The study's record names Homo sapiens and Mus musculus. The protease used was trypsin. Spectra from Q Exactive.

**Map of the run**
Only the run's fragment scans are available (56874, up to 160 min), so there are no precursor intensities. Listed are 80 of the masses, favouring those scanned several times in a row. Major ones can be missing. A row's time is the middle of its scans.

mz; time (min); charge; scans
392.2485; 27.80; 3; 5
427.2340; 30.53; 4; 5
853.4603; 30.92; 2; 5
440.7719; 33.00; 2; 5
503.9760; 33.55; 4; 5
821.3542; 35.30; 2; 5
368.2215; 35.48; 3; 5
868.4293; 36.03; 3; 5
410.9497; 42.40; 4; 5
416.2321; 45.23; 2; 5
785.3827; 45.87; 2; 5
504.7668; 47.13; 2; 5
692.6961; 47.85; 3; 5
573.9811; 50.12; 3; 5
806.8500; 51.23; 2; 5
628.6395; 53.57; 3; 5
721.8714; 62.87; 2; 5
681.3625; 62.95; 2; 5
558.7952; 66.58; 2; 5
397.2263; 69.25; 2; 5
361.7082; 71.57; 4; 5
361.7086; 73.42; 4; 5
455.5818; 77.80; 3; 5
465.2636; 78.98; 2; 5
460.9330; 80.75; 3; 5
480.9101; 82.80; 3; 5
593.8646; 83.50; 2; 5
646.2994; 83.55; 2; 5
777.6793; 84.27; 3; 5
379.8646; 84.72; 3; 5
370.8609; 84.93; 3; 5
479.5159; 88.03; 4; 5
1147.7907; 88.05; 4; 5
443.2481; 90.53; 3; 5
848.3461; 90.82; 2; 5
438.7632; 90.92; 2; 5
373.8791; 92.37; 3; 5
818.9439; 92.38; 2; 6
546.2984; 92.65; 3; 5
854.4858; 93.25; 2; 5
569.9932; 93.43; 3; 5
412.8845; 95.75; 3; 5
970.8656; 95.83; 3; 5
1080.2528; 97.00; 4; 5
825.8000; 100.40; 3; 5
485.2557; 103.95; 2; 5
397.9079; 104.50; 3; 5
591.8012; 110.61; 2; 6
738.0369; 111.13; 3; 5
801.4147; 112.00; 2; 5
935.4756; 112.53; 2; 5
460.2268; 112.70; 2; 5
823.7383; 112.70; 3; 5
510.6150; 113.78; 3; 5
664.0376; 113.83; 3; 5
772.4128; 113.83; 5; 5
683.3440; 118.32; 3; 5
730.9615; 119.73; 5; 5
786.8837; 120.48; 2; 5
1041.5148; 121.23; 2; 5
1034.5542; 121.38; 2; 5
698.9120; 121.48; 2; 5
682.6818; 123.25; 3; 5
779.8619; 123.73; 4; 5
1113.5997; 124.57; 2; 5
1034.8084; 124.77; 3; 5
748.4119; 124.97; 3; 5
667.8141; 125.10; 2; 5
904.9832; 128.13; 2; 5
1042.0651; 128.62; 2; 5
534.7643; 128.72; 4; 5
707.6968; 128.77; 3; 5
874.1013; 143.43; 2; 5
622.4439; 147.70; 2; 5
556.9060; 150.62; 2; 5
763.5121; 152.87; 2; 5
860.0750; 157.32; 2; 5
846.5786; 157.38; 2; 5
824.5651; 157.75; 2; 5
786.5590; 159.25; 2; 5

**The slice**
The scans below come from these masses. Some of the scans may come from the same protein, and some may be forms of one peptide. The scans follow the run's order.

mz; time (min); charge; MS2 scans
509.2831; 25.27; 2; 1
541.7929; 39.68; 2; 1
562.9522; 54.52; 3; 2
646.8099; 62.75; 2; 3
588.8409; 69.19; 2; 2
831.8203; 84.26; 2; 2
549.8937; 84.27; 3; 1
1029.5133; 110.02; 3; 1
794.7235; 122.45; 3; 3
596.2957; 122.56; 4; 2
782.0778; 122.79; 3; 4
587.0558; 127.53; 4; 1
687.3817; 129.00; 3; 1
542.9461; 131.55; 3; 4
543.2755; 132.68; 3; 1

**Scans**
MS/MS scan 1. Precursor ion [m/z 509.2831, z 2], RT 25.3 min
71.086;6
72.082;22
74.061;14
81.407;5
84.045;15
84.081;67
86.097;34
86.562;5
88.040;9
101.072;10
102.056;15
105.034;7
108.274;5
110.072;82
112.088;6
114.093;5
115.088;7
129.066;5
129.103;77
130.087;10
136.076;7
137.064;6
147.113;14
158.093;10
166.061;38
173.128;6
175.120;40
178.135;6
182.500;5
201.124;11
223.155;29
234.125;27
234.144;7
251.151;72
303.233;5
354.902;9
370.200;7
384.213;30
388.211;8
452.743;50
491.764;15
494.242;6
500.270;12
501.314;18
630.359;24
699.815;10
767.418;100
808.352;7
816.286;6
Best candidate: LHHENIVR
ID confidence: 99%
Marked peaks: immonium V 72.082, immonium E-H2O 84.045, immonium L/I 86.097, immonium E 102.056, immonium H 110.072, immonium R-NH3 112.088, y1-NH3 158.093, y1 175.120, a2 223.155, b2 251.151, b3-H2O 370.200, y6^2 384.213, b3 388.211, y7^2 452.743, y4 501.314, y5 630.359, y6 767.418

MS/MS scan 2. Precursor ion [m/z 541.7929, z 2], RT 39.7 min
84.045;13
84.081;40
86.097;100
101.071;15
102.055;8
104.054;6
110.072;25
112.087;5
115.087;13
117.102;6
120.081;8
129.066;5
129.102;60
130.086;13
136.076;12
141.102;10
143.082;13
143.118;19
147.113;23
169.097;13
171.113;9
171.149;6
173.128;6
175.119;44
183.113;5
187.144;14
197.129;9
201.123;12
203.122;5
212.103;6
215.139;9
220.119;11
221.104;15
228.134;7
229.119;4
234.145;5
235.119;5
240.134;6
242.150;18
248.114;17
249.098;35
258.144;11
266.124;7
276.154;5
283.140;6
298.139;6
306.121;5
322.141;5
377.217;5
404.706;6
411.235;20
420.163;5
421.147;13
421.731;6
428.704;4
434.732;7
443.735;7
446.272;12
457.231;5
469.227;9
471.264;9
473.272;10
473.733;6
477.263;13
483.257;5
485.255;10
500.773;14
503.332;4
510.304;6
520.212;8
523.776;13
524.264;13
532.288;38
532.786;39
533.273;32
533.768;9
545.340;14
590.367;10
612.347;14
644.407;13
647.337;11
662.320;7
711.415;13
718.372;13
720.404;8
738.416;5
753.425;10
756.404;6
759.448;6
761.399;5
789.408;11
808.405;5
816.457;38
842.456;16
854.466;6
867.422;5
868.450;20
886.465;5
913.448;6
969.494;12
Best candidate: ITDYSISKR
ID confidence: 85%
Marked peaks: immonium K-NH3 84.081, immonium L/I 86.097, immonium R-NH3 112.087, immonium Y 136.076, y1 175.119, a2 187.144, b2-H2O 197.129, b2 215.139, y6^2 377.217, y7^2 434.732, y8^2 485.255, y4 503.332, precursor-H2O^2 532.786, y5 590.367, y6 753.425, y7 868.450, y8 969.494
Probable co-eluting peptide: AAVMVHQLSK/2 at m/z 542.30, with b2 143.082, y1 147.113, y2 234.145, b3 242.150, y5 612.347, y6 711.415, y7 842.456

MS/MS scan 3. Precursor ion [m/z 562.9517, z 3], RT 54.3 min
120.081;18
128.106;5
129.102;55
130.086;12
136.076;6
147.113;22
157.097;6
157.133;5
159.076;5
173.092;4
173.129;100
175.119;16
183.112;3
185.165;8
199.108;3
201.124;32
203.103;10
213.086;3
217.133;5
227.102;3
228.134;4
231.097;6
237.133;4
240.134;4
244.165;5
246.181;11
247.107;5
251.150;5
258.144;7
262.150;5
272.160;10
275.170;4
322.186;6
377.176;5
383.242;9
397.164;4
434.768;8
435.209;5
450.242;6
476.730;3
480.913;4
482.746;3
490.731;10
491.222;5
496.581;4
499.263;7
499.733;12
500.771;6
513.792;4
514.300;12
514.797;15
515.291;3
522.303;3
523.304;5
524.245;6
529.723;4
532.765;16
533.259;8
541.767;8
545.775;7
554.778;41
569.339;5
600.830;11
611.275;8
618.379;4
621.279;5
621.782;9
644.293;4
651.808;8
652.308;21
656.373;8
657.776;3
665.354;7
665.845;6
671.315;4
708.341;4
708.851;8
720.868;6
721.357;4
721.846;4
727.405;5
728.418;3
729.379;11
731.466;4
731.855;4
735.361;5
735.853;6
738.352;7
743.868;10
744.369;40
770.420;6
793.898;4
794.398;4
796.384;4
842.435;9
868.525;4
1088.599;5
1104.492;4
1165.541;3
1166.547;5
Best candidate: TVAIHSDVDASSVHVK plus a sodium ion in place of a proton (+21.982 Da), site not determined
ID confidence: 90%
Marked peaks: y1-H2O 129.102, y1-NH3 130.086, y1 147.113, a2 173.129, b2-H2O 183.112, b2 201.124, a3 244.165, y2 246.181, b3 272.160, internal AIH 322.186, y3 383.242, b5 522.303, y5 569.339, y12^2 651.808, y6 656.373, y13^2 708.341, y7 727.405, y14-NH3^2 735.361, y14^2 743.868, y11 1165.541

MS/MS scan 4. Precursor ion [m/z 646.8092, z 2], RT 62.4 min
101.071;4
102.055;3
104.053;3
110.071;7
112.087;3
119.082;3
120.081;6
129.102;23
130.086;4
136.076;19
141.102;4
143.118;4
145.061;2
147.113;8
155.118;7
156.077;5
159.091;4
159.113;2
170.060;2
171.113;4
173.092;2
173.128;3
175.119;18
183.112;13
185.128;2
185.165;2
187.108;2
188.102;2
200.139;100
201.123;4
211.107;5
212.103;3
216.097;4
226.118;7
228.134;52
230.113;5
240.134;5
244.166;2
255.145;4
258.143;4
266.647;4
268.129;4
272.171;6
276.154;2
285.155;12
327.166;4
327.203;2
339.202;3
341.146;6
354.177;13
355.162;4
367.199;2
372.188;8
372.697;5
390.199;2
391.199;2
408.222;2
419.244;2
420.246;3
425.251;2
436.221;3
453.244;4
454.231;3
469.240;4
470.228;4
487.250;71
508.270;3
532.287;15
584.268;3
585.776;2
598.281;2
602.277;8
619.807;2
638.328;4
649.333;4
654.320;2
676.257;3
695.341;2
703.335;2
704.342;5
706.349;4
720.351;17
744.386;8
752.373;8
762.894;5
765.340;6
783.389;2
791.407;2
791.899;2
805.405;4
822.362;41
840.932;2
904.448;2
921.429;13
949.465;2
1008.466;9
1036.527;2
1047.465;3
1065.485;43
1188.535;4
Best candidate: NLGSVGYDPNEK
ID confidence: 99%
Marked peaks: immonium E 102.055, y1-H2O 129.102, y1-NH3 130.086, immonium Y 136.076, internal LG-CO 143.118, internal GS 145.061, y1 147.113, internal SV-CO 159.113, internal LG 171.113, internal SV 187.108, a2 200.139, b2-NH3 211.107, internal PN 212.103, b2 228.134, y2-H2O 258.143, b3-NH3 268.129, y2 276.154, b3 285.155, internal PNE 341.146, b4-H2O 354.177, b4-NH3 355.162, b4 372.188, y3 390.199, b5-H2O 453.244, b5-NH3 454.231, y4-H2O 469.240, y4-NH3 470.228, y4 487.250, y5-H2O 584.268, y5 602.277, y6 765.340, y7 822.362, y8 921.429, y9 1008.466, y10-H2O 1047.465, y10 1065.485

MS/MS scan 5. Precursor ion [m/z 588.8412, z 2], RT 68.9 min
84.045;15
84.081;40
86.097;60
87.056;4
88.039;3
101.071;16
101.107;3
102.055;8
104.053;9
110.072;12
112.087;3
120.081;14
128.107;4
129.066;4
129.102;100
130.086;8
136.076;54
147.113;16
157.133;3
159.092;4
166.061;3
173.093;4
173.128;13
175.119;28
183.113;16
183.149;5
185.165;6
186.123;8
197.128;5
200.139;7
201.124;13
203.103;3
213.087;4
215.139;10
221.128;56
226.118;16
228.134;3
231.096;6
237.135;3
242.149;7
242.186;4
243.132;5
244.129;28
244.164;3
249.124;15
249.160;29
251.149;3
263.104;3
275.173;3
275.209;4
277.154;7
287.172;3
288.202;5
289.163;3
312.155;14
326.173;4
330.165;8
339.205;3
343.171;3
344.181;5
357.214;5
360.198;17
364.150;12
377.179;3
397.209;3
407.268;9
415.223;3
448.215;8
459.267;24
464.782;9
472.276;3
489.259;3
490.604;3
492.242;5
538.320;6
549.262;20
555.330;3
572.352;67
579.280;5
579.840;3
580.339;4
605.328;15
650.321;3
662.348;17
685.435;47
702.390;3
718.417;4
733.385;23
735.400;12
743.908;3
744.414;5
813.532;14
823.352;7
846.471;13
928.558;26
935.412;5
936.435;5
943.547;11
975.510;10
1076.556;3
Best candidate: TFDKILVANR
ID confidence: 99%
Marked peaks: immonium K-NH3 84.081, immonium L/I 86.097, immonium N 87.056, immonium D 88.039, immonium K 101.107, immonium R-NH3 112.087, immonium F 120.081, y1 175.119, a2 221.128, b2 249.124, y2 289.163, y3-NH3 343.171, internal DKI 357.214, y3 360.198, b3 364.150, y7^2 407.268, y4 459.267, y8^2 464.782, b4 492.242, y9^2 538.320, y5-NH3 555.330, y5 572.352, precursor-H2O^2 579.840, precursor-H2O^2 isotope 580.339, b5 605.328, y6 685.435, b6 718.417, y7 813.532, y8 928.558
Probable co-eluting peptide: VTELALTASDR/2 at m/z 588.32, with b2 201.124, b3 330.165, y3 377.179, y4 448.215, y5 549.262, y6 662.348, y7 733.385, y8 846.471, y9 975.510, y10 1076.556

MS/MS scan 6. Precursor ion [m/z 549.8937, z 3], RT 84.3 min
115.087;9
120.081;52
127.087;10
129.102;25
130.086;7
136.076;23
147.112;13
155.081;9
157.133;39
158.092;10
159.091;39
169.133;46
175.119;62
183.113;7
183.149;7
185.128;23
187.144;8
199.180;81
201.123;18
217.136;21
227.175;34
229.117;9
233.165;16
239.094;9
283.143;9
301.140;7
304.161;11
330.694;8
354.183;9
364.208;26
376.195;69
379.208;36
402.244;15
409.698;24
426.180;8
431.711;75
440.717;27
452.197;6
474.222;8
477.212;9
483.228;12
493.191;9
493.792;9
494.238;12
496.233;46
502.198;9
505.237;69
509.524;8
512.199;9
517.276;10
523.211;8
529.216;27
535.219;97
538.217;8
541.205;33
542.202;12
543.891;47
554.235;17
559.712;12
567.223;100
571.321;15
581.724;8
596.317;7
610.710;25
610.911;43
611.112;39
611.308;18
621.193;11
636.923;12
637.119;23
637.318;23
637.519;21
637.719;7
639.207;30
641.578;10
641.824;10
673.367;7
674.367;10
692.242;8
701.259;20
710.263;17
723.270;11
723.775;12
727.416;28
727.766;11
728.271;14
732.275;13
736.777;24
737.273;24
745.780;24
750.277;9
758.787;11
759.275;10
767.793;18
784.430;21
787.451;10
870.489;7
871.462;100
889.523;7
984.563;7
Best candidate: IAWDDEETRDGFR and a calcium ion in place of two protons (+37.947 Da), position not fixed by the fragments
ID confidence: 90%
Marked peaks: immonium F 120.081, a2 157.133, y1-NH3 158.092, immonium W 159.091, y1 175.119, b2 185.128, y6^2 376.195, y3 379.208, y7-H2O^2 431.711, y7^2 440.717, y4-NH3 477.212, y4 494.238, y8-H2O^2 496.233, y8^2 505.237, y12^3 512.199, precursor-H2O^3 543.891, y9^2 581.724, b5-H2O 621.193, b5 639.207, y11-H2O^2 723.270, y11-H2O^2 isotope 723.775, b12-H2O^2 728.271, y11^2 732.275, y12-H2O^2 758.787, y12-NH3^2 759.275, y12^2 767.793

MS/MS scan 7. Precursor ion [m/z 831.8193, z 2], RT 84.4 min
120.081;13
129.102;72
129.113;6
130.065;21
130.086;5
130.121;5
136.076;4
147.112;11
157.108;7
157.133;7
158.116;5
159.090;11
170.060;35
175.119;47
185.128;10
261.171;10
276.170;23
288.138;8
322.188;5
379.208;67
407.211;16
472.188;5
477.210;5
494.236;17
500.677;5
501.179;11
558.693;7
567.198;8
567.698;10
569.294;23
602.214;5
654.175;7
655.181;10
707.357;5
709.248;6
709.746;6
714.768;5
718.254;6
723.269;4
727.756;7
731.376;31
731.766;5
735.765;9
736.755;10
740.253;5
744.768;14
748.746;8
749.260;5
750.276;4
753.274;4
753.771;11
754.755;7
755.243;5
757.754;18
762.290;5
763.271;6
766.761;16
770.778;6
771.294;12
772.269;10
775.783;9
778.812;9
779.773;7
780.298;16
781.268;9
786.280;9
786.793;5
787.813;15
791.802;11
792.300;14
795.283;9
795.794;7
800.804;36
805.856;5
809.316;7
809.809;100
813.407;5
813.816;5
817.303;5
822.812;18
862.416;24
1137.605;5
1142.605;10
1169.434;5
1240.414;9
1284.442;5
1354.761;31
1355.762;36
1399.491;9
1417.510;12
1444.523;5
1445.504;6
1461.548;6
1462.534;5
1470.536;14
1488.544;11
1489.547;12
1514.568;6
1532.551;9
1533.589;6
Compared with scan 6, this peptide measures about 14.96 Da heavier. The peaks in common include scan 6's b2, y1, y3 and y4. Moved by the same mass: that scan's b5 to 654.175.
Best candidate: IAWDDEETRDGFR, carrying an iron(III) ion in place of three protons (+52.911 Da) at an undetermined site
ID confidence: 90%
Marked peaks: immonium F 120.081, immonium R 129.113, y1-H2O 157.108, a2 157.133, immonium W 159.090, y1 175.119, b2 185.128, y2 322.188, y3 379.208, y4-NH3 477.210, y4 494.236, b5 654.175, b12-H2O^2 735.765, b12^2 744.768, y12-NH3^2 766.761, precursor-H2O^2 822.812, y7-H2O 862.416, b10 1284.442, b12-H2O 1470.536, b12 1488.544, b12 isotope 1489.547, y12-NH3 1532.551

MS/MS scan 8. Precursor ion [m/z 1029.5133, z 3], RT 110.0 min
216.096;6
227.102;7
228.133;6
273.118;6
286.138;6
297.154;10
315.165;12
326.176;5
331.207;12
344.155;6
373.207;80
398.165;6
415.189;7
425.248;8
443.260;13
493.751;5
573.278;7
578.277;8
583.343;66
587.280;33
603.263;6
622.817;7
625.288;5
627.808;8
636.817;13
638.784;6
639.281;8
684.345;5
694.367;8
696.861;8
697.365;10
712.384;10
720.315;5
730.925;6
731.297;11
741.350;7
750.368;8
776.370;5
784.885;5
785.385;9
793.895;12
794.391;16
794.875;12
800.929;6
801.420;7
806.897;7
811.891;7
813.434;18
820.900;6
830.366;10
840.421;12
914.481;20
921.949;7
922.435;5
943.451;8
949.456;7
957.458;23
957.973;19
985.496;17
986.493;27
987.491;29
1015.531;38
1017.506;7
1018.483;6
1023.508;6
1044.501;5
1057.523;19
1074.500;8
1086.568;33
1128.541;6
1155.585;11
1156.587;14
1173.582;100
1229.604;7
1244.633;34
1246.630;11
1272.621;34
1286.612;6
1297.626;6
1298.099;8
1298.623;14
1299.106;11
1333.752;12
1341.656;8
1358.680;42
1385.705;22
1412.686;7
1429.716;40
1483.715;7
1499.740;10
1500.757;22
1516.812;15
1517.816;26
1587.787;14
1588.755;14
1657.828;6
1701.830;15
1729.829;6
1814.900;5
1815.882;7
Best candidate: VGGTKPAGGDFGEVLNSAANASATTTEPLPEK
ID confidence: 99%
Marked peaks: internal GGT 216.096, internal EP 227.102, internal LN 228.133, internal NSA 273.118, internal GEV 286.138, b4-H2O 297.154, b4 315.165, b8-NH3^2 326.176, internal NSAA 344.155, y3 373.207, internal PAGGD 398.165, b5-H2O 425.248, b5 443.260, b13-H2O^2 578.277, y5 583.343, b13^2 587.280, y12^2 622.817, b14-H2O^2 627.808, b14^2 636.817, b15-H2O^2 684.345, y6-H2O 694.367, y6 712.384, b16^2 750.368, b17-H2O^2 784.885, b17-NH3^2 785.385, b17^2 793.895, y16^2 794.391, y7 813.434, b18-NH3^2 820.900, b10 840.421, y8 914.481, b20^2 921.949, b21^2 957.458, b11 987.491, y9 1015.531, precursor-H2O^3 1023.508, b12 1044.501, y10 1086.568, b25-H2O^2 1128.541, y11-H2O 1155.585, y11-NH3 1156.587, y11 1173.582, y25-H2O^2 1229.604, y12 1244.633, b14 1272.621, y13-NH3 1341.656, y13 1358.680, b15 1385.705, y14-NH3 1412.686, y14 1429.716, y15-NH3 1483.715, b16 1499.740, y15 1500.757, y16 1587.787, b18 1657.828, y17 1701.830, y18 1814.900

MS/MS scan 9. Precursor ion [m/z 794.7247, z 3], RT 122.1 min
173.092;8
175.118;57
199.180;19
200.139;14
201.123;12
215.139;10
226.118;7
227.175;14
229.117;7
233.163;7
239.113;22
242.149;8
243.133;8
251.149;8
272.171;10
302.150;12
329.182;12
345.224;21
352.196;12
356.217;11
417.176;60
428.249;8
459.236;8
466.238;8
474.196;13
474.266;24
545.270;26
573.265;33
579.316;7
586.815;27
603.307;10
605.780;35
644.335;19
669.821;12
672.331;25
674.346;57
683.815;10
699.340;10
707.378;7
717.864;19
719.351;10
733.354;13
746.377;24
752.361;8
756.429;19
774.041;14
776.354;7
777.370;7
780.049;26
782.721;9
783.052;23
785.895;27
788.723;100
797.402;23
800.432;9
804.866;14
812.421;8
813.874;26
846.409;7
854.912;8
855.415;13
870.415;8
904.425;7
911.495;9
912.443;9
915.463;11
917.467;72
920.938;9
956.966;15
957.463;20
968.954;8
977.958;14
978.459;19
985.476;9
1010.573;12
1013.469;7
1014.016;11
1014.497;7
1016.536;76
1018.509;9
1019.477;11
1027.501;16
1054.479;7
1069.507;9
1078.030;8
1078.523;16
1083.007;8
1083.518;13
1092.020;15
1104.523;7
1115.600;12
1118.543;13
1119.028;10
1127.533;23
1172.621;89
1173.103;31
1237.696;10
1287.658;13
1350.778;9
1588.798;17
Best candidate: unassigned

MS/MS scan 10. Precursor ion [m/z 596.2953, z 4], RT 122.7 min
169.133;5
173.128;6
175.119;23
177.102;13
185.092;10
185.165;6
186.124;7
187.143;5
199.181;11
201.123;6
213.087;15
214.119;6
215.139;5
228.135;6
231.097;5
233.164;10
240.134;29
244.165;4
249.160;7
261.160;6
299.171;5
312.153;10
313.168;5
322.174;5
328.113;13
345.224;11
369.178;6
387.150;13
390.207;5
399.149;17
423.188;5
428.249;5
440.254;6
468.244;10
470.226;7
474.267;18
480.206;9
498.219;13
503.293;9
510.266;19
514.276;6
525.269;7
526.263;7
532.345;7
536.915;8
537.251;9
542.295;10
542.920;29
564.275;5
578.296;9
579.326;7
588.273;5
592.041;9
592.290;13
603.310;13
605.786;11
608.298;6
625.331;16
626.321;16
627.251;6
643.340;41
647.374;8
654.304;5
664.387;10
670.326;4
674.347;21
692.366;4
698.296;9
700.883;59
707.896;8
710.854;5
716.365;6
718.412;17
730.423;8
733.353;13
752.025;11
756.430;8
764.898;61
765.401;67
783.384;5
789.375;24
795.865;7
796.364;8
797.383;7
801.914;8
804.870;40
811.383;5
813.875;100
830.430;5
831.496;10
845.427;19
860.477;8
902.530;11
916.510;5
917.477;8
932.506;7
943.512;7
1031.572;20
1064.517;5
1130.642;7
Best candidate: KAEVNTIPGFDGVVKDAEEAVR + a calcium ion in place of two protons (+37.947 Da) (site open)
ID confidence: 90%
Marked peaks: y1 175.119, b3-NH3 312.153, b6-H2O^2 313.168, b6^2 322.174, y3 345.224, b4 428.249, y4 474.267, b5-NH3 525.269, b5 542.295, y15^3 542.920, y21^4 564.275, precursor-NH3^4 592.041, precursor-NH3^4 isotope 592.290, y5 603.310, b6-H2O 625.331, b6-NH3 626.321, b6 643.340, y12-H2O^2 654.304, y6 674.347, b14^2 733.353, y21^3 752.025, b7 756.430, y7 789.375, y15-H2O^2 804.870, y15^2 813.875, y8 917.477

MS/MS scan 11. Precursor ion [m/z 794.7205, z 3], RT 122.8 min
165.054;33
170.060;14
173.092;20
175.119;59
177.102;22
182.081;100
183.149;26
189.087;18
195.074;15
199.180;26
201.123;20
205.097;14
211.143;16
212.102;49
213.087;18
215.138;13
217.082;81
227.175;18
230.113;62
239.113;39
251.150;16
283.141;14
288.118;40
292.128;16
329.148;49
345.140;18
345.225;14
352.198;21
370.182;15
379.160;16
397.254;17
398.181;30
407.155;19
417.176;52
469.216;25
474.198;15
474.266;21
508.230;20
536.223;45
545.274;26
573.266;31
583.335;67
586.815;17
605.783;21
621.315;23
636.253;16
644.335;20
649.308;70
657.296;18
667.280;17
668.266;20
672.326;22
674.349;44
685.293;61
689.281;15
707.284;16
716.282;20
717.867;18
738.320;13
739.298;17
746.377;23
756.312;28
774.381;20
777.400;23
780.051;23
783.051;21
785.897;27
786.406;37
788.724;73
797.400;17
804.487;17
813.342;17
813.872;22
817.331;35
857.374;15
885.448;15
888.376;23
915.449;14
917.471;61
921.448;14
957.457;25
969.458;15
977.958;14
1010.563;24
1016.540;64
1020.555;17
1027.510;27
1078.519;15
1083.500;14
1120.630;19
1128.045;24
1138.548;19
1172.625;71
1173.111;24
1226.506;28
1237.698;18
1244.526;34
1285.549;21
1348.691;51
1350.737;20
Best candidate: unassigned

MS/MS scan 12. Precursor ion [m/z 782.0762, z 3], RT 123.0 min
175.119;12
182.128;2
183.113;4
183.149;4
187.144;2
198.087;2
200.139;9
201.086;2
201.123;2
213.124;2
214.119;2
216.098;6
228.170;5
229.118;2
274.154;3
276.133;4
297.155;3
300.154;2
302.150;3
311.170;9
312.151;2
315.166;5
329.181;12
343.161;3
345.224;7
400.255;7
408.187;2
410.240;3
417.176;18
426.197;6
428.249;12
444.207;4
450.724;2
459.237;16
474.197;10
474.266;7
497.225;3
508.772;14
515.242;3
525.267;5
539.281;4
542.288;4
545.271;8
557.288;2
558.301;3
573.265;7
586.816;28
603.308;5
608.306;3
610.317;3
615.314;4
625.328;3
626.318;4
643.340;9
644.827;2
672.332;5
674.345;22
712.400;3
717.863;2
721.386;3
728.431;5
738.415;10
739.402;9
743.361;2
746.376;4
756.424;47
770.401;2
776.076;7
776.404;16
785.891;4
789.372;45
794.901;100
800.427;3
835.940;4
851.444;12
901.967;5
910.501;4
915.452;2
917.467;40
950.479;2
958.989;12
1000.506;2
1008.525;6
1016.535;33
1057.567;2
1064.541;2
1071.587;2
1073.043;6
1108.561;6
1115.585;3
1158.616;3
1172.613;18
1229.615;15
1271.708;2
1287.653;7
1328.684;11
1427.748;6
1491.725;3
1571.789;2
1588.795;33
Compared with scan 10, the neutral mass is about 37.95 Da lighter. Shared peaks include that scan's b7, y1, y3, y4, y5, y6, y7 and y8. Shifted by that mass, divided by the ion's charge: that scan's y15^2 to 794.901.
Best candidate: KAEVNTIPGFDGVVKDAEEAVR
ID confidence: 99%
Marked peaks: y1 175.119, b2-H2O 182.128, b2-NH3 183.113, internal NT-H2O 198.087, b2 200.139, internal AE 201.086, internal EV-CO 201.123, internal VN 214.119, internal NT 216.098, internal VK 228.170, internal EV 229.118, internal VNT-H2O 297.155, internal AEV 300.154, internal PGF 302.150, b3-H2O 311.170, b3-NH3 312.151, internal VNT 315.166, b3 329.181, internal EVN 343.161, y3 345.224, a4 400.255, b4-H2O 410.240, internal PGFD 417.176, b4 428.249, internal EVNT 444.207, y8-NH3^2 450.724, y8^2 459.237, internal PGFDG 474.197, y4 474.266, y9^2 508.772, b5-NH3 525.267, b5 542.288, y10^2 558.301, internal PGFDGV 573.265, y11^2 586.816, y5 603.308, b12^2 615.314, b6-H2O 625.328, b6-NH3 626.318, b6 643.340, y6 674.345, y13^2 717.863, a7 728.431, b7-H2O 738.415, b7-NH3 739.402, y14^2 746.376, b7 756.424, precursor-H2O^3 776.076, precursor-NH3^3 776.404, y15-H2O^2 785.891, y7 789.372, y15^2 794.901, b16^2 835.940, y16^2 851.444, y17^2 901.967, b9 910.501, y8 917.467, y18-NH3^2 950.479, y18^2 958.989, b19^2 1000.506, y19^2 1008.525, y9 1016.535, b10 1057.567, y20^2 1073.043, y21^2 1108.561, precursor^2 1172.613, b12 1229.615, y12 1287.653, b13 1328.684, b14 1427.748, y15 1588.795

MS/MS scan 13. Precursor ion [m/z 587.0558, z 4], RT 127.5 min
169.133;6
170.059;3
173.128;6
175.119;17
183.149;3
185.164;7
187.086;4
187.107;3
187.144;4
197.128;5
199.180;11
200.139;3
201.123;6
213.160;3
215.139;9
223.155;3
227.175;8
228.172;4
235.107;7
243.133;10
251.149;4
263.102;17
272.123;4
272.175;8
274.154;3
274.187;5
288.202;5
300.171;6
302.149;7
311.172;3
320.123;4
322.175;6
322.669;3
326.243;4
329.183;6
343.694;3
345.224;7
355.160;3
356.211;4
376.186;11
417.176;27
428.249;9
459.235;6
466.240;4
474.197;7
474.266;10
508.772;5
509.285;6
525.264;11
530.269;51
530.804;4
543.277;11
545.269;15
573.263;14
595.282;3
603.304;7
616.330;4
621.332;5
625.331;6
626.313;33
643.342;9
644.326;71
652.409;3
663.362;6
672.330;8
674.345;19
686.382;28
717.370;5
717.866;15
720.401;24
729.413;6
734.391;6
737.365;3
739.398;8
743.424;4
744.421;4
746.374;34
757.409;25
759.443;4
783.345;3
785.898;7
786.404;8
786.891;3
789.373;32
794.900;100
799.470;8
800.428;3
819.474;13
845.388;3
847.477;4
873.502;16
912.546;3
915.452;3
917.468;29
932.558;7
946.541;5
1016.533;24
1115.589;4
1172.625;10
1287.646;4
Against scan 12, the neutral mass is about 0.99 Da heavier. The peaks in common include scan 12's y8, y8^2, y9, y9^2, y12, y13^2, y14^2 and y15^2. Moved by the same mass: scan 12's b5 to 543.277, b6 to 644.326, b7 to 757.409.
Best candidate: KAEVN(+0.98)TIPGFDGVVKDAEEAVR
ID confidence: 75%
Marked peaks: y1 175.119, internal TI-CO 187.144, internal TI-H2O 197.128, b2 200.139, internal TI 215.139, internal VK 228.172, internal FD-CO 235.107, internal FD 263.102, internal DGV 272.123, y2 274.187, internal PGF 302.149, b3-H2O 311.172, internal GFD 320.123, b6^2 322.669, b3 329.183, y3 345.224, internal PGFD 417.176, b4 428.249, y8^2 459.235, internal PGFDG 474.197, y4 474.266, y9^2 508.772, b5-H2O 525.264, y15^3 530.269, b5 543.277, internal PGFDGV 573.263, y5 603.304, a6 616.330, b6-H2O 626.313, b6 644.326, y6 674.345, y13^2 717.866, a7 729.413, y14-H2O^2 737.365, b7-H2O 739.398, y14^2 746.374, b7 757.409, y15-H2O^2 785.898, y15-H2O^2 isotope 786.404, y7 789.373, y15^2 794.900, y8 917.468, y9 1016.533, y11 1172.625, y12 1287.646

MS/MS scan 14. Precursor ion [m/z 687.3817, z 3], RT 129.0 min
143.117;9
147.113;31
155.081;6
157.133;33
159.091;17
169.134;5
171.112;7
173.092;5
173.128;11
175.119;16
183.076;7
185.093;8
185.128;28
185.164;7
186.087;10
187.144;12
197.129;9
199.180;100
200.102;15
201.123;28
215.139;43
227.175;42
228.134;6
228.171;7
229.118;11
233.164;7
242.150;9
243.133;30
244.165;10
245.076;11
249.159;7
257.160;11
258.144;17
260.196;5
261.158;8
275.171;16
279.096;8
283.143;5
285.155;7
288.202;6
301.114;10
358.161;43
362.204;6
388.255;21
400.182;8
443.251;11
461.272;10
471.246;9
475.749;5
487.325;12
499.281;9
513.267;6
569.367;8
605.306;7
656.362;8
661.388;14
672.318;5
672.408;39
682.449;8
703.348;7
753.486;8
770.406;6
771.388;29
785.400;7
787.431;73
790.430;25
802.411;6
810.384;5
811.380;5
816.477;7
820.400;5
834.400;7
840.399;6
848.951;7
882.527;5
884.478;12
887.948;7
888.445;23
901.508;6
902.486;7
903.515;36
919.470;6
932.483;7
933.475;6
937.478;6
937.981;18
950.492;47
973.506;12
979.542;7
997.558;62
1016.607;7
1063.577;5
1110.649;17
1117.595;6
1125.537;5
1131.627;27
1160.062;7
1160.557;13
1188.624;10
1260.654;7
Best candidate: IIVKDLAEDLYDGQVLQK
ID confidence: 99%
Marked peaks: y1 147.113, a2 199.180, b2 227.175, y4^2 244.165, y2-H2O 257.160, y2-NH3 258.144, y2 275.171, internal GQV 285.155, internal DGQ 301.114, internal EDL 358.161, y3 388.255, internal DGQV 400.182, y8^2 475.749, y4 487.325, b9^2 499.281, b5 569.367, y6 672.408, b6 682.449, b7 753.486, y7-NH3 770.406, y7 787.431, b8 882.527, b16-H2O^2 884.478, y8-H2O 932.483, y8-NH3 933.475, y8 950.492, b9-H2O 979.542, b9 997.558, y9 1063.577, b10 1110.649

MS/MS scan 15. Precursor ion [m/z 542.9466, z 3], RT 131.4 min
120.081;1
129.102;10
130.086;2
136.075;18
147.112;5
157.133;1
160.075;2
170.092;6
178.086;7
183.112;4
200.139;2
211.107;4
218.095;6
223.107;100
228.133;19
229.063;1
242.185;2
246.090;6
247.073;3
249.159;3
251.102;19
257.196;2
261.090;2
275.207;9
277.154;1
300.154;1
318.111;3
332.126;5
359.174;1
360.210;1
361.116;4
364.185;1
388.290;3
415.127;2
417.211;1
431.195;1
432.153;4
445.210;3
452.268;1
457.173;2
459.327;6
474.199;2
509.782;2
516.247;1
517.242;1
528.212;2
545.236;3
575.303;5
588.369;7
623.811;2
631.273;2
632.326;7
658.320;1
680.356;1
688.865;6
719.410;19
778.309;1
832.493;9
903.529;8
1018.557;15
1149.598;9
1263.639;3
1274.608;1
Best candidate: SYLNMDAIMEAIKK
ID confidence: 99%
Marked peaks: y1-H2O 129.102, y1-NH3 130.086, immonium Y 136.075, y1 147.112, internal LN-CO 200.139, internal NM-CO 218.095, a2 223.107, internal LN 228.133, internal IK 242.185, internal NM 246.090, internal MD 247.073, internal YL-CO 249.159, b2 251.102, y2-H2O 257.196, internal ME 261.090, y2 275.207, internal YL 277.154, internal DAI 300.154, internal MDA 318.111, internal MEA 332.126, internal LNM 359.174, y6^2 360.210, internal NMD 361.116, b3 364.185, y3 388.290, internal MDAI 431.195, internal NMDA 432.153, internal AIME 445.210, y8^2 452.268, y4 459.327, internal LNMD 474.199, y9^2 509.782, y10^2 575.303, y5 588.369, y11-NH3^2 623.811, y11^2 632.326, y12-NH3^2 680.356, y12^2 688.865, y6 719.410, b7-NH3 778.309, y7 832.493, y8 903.529, y9 1018.557, y10 1149.598, y11 1263.639

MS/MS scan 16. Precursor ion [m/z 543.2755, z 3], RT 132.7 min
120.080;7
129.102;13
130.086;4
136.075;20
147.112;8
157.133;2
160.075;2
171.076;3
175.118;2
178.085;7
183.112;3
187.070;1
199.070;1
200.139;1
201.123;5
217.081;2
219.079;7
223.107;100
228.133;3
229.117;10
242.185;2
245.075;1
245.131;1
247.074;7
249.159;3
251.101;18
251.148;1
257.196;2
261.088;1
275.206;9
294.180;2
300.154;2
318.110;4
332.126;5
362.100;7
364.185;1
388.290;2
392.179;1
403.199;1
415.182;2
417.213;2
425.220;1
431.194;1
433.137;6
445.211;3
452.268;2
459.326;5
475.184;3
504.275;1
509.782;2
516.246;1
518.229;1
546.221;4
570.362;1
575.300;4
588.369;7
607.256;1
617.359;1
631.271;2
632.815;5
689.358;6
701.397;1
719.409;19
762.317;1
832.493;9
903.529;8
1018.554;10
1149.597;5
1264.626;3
Against scan 15, this peptide measures about 0.99 Da heavier. The peaks in common include scan 15's y6, y7, y8, y8^2, y9, y9^2, y10 and y10^2. Moved by the same mass, divided by the ion's charge: that scan's y11 to 1264.626, y11^2 to 632.815, y12^2 to 689.358.
Best candidate: SYLN(+0.98)MDAIMEAIKK
ID confidence: 99%
Marked peaks: y1-H2O 129.102, y1-NH3 130.086, immonium Y 136.075, y1 147.112, internal DA 187.070, internal LN(+0.98)-CO 201.123, internal N(+0.98)M-CO 219.079, a2 223.107, internal LN(+0.98) 229.117, internal IK 242.185, internal IM 245.131, internal N(+0.98)M 247.074, b2 251.101, y2-H2O 257.196, internal ME 261.088, y2 275.206, internal DAI 300.154, internal MDA 318.110, internal MEA 332.126, internal N(+0.98)MD 362.100, b3 364.185, y3 388.290, internal YLN(+0.98) 392.179, internal MDAI 431.194, internal N(+0.98)MDA 433.137, internal AIME 445.211, y8^2 452.268, y4 459.326, internal LN(+0.98)MD 475.184, y9^2 509.782, y5-H2O 570.362, y10^2 575.300, y5 588.369, y11^2 632.815, y12^2 689.358, y6-H2O 701.397, y6 719.409, y7 832.493, y8 903.529, y9 1018.554, y10 1149.597, y11 1264.626

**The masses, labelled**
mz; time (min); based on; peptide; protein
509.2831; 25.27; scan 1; LHHENIVR; EIF2AK4
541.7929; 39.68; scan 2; ITDYSISKR; EIF2AK4
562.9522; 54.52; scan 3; TVAIHSDVDASSVHVK with a sodium ion in place of a proton (+21.982 Da); the site is not settled; PCCA
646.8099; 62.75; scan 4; NLGSVGYDPNEK; PCCA
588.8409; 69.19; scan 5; TFDKILVANR; PCCA
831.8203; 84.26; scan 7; IAWDDEETRDGFR, carrying an iron(III) ion in place of three protons (+52.911 Da) at an undetermined site; PCCA
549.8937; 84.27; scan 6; IAWDDEETRDGFR and a calcium ion in place of two protons (+37.947 Da), position not fixed by the fragments; PCCA
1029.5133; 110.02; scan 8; VGGTKPAGGDFGEVLNSAANASATTTEPLPEK; TPD52
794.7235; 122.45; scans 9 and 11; unassigned; -
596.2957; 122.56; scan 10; KAEVNTIPGFDGVVKDAEEAVR, carrying a calcium ion in place of two protons (+37.947 Da) at an undetermined site; PCCA
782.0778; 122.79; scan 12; KAEVNTIPGFDGVVKDAEEAVR; PCCA
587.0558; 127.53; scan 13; KAEVN(+0.98)TIPGFDGVVKDAEEAVR (uncertain); PCCA, if the peptide is right
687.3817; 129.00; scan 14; IIVKDLAEDLYDGQVLQK; PARVA
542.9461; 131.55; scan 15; SYLNMDAIMEAIKK; PCCA
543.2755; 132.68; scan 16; SYLN(+0.98)MDAIMEAIKK; PCCA

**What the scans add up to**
- Scans 1 and 2: 2 peptides of eIF-2-alpha kinase GCN2 (EIF2AK4, Q9P2K8). These scans cover residues 441-449 and 643-650 of its 1649 residues.
- Scans 3, 4, 5, 6, 7, 10, 12, 15 and 16: 6 peptides of Propionyl-CoA carboxylase alpha chain, mitochondrial (PCCA, P05165). These scans cover residues 50-71, 89-104, 120-133, 186-207 and 231-243 of its 728 residues. Scan 13 may belong here too.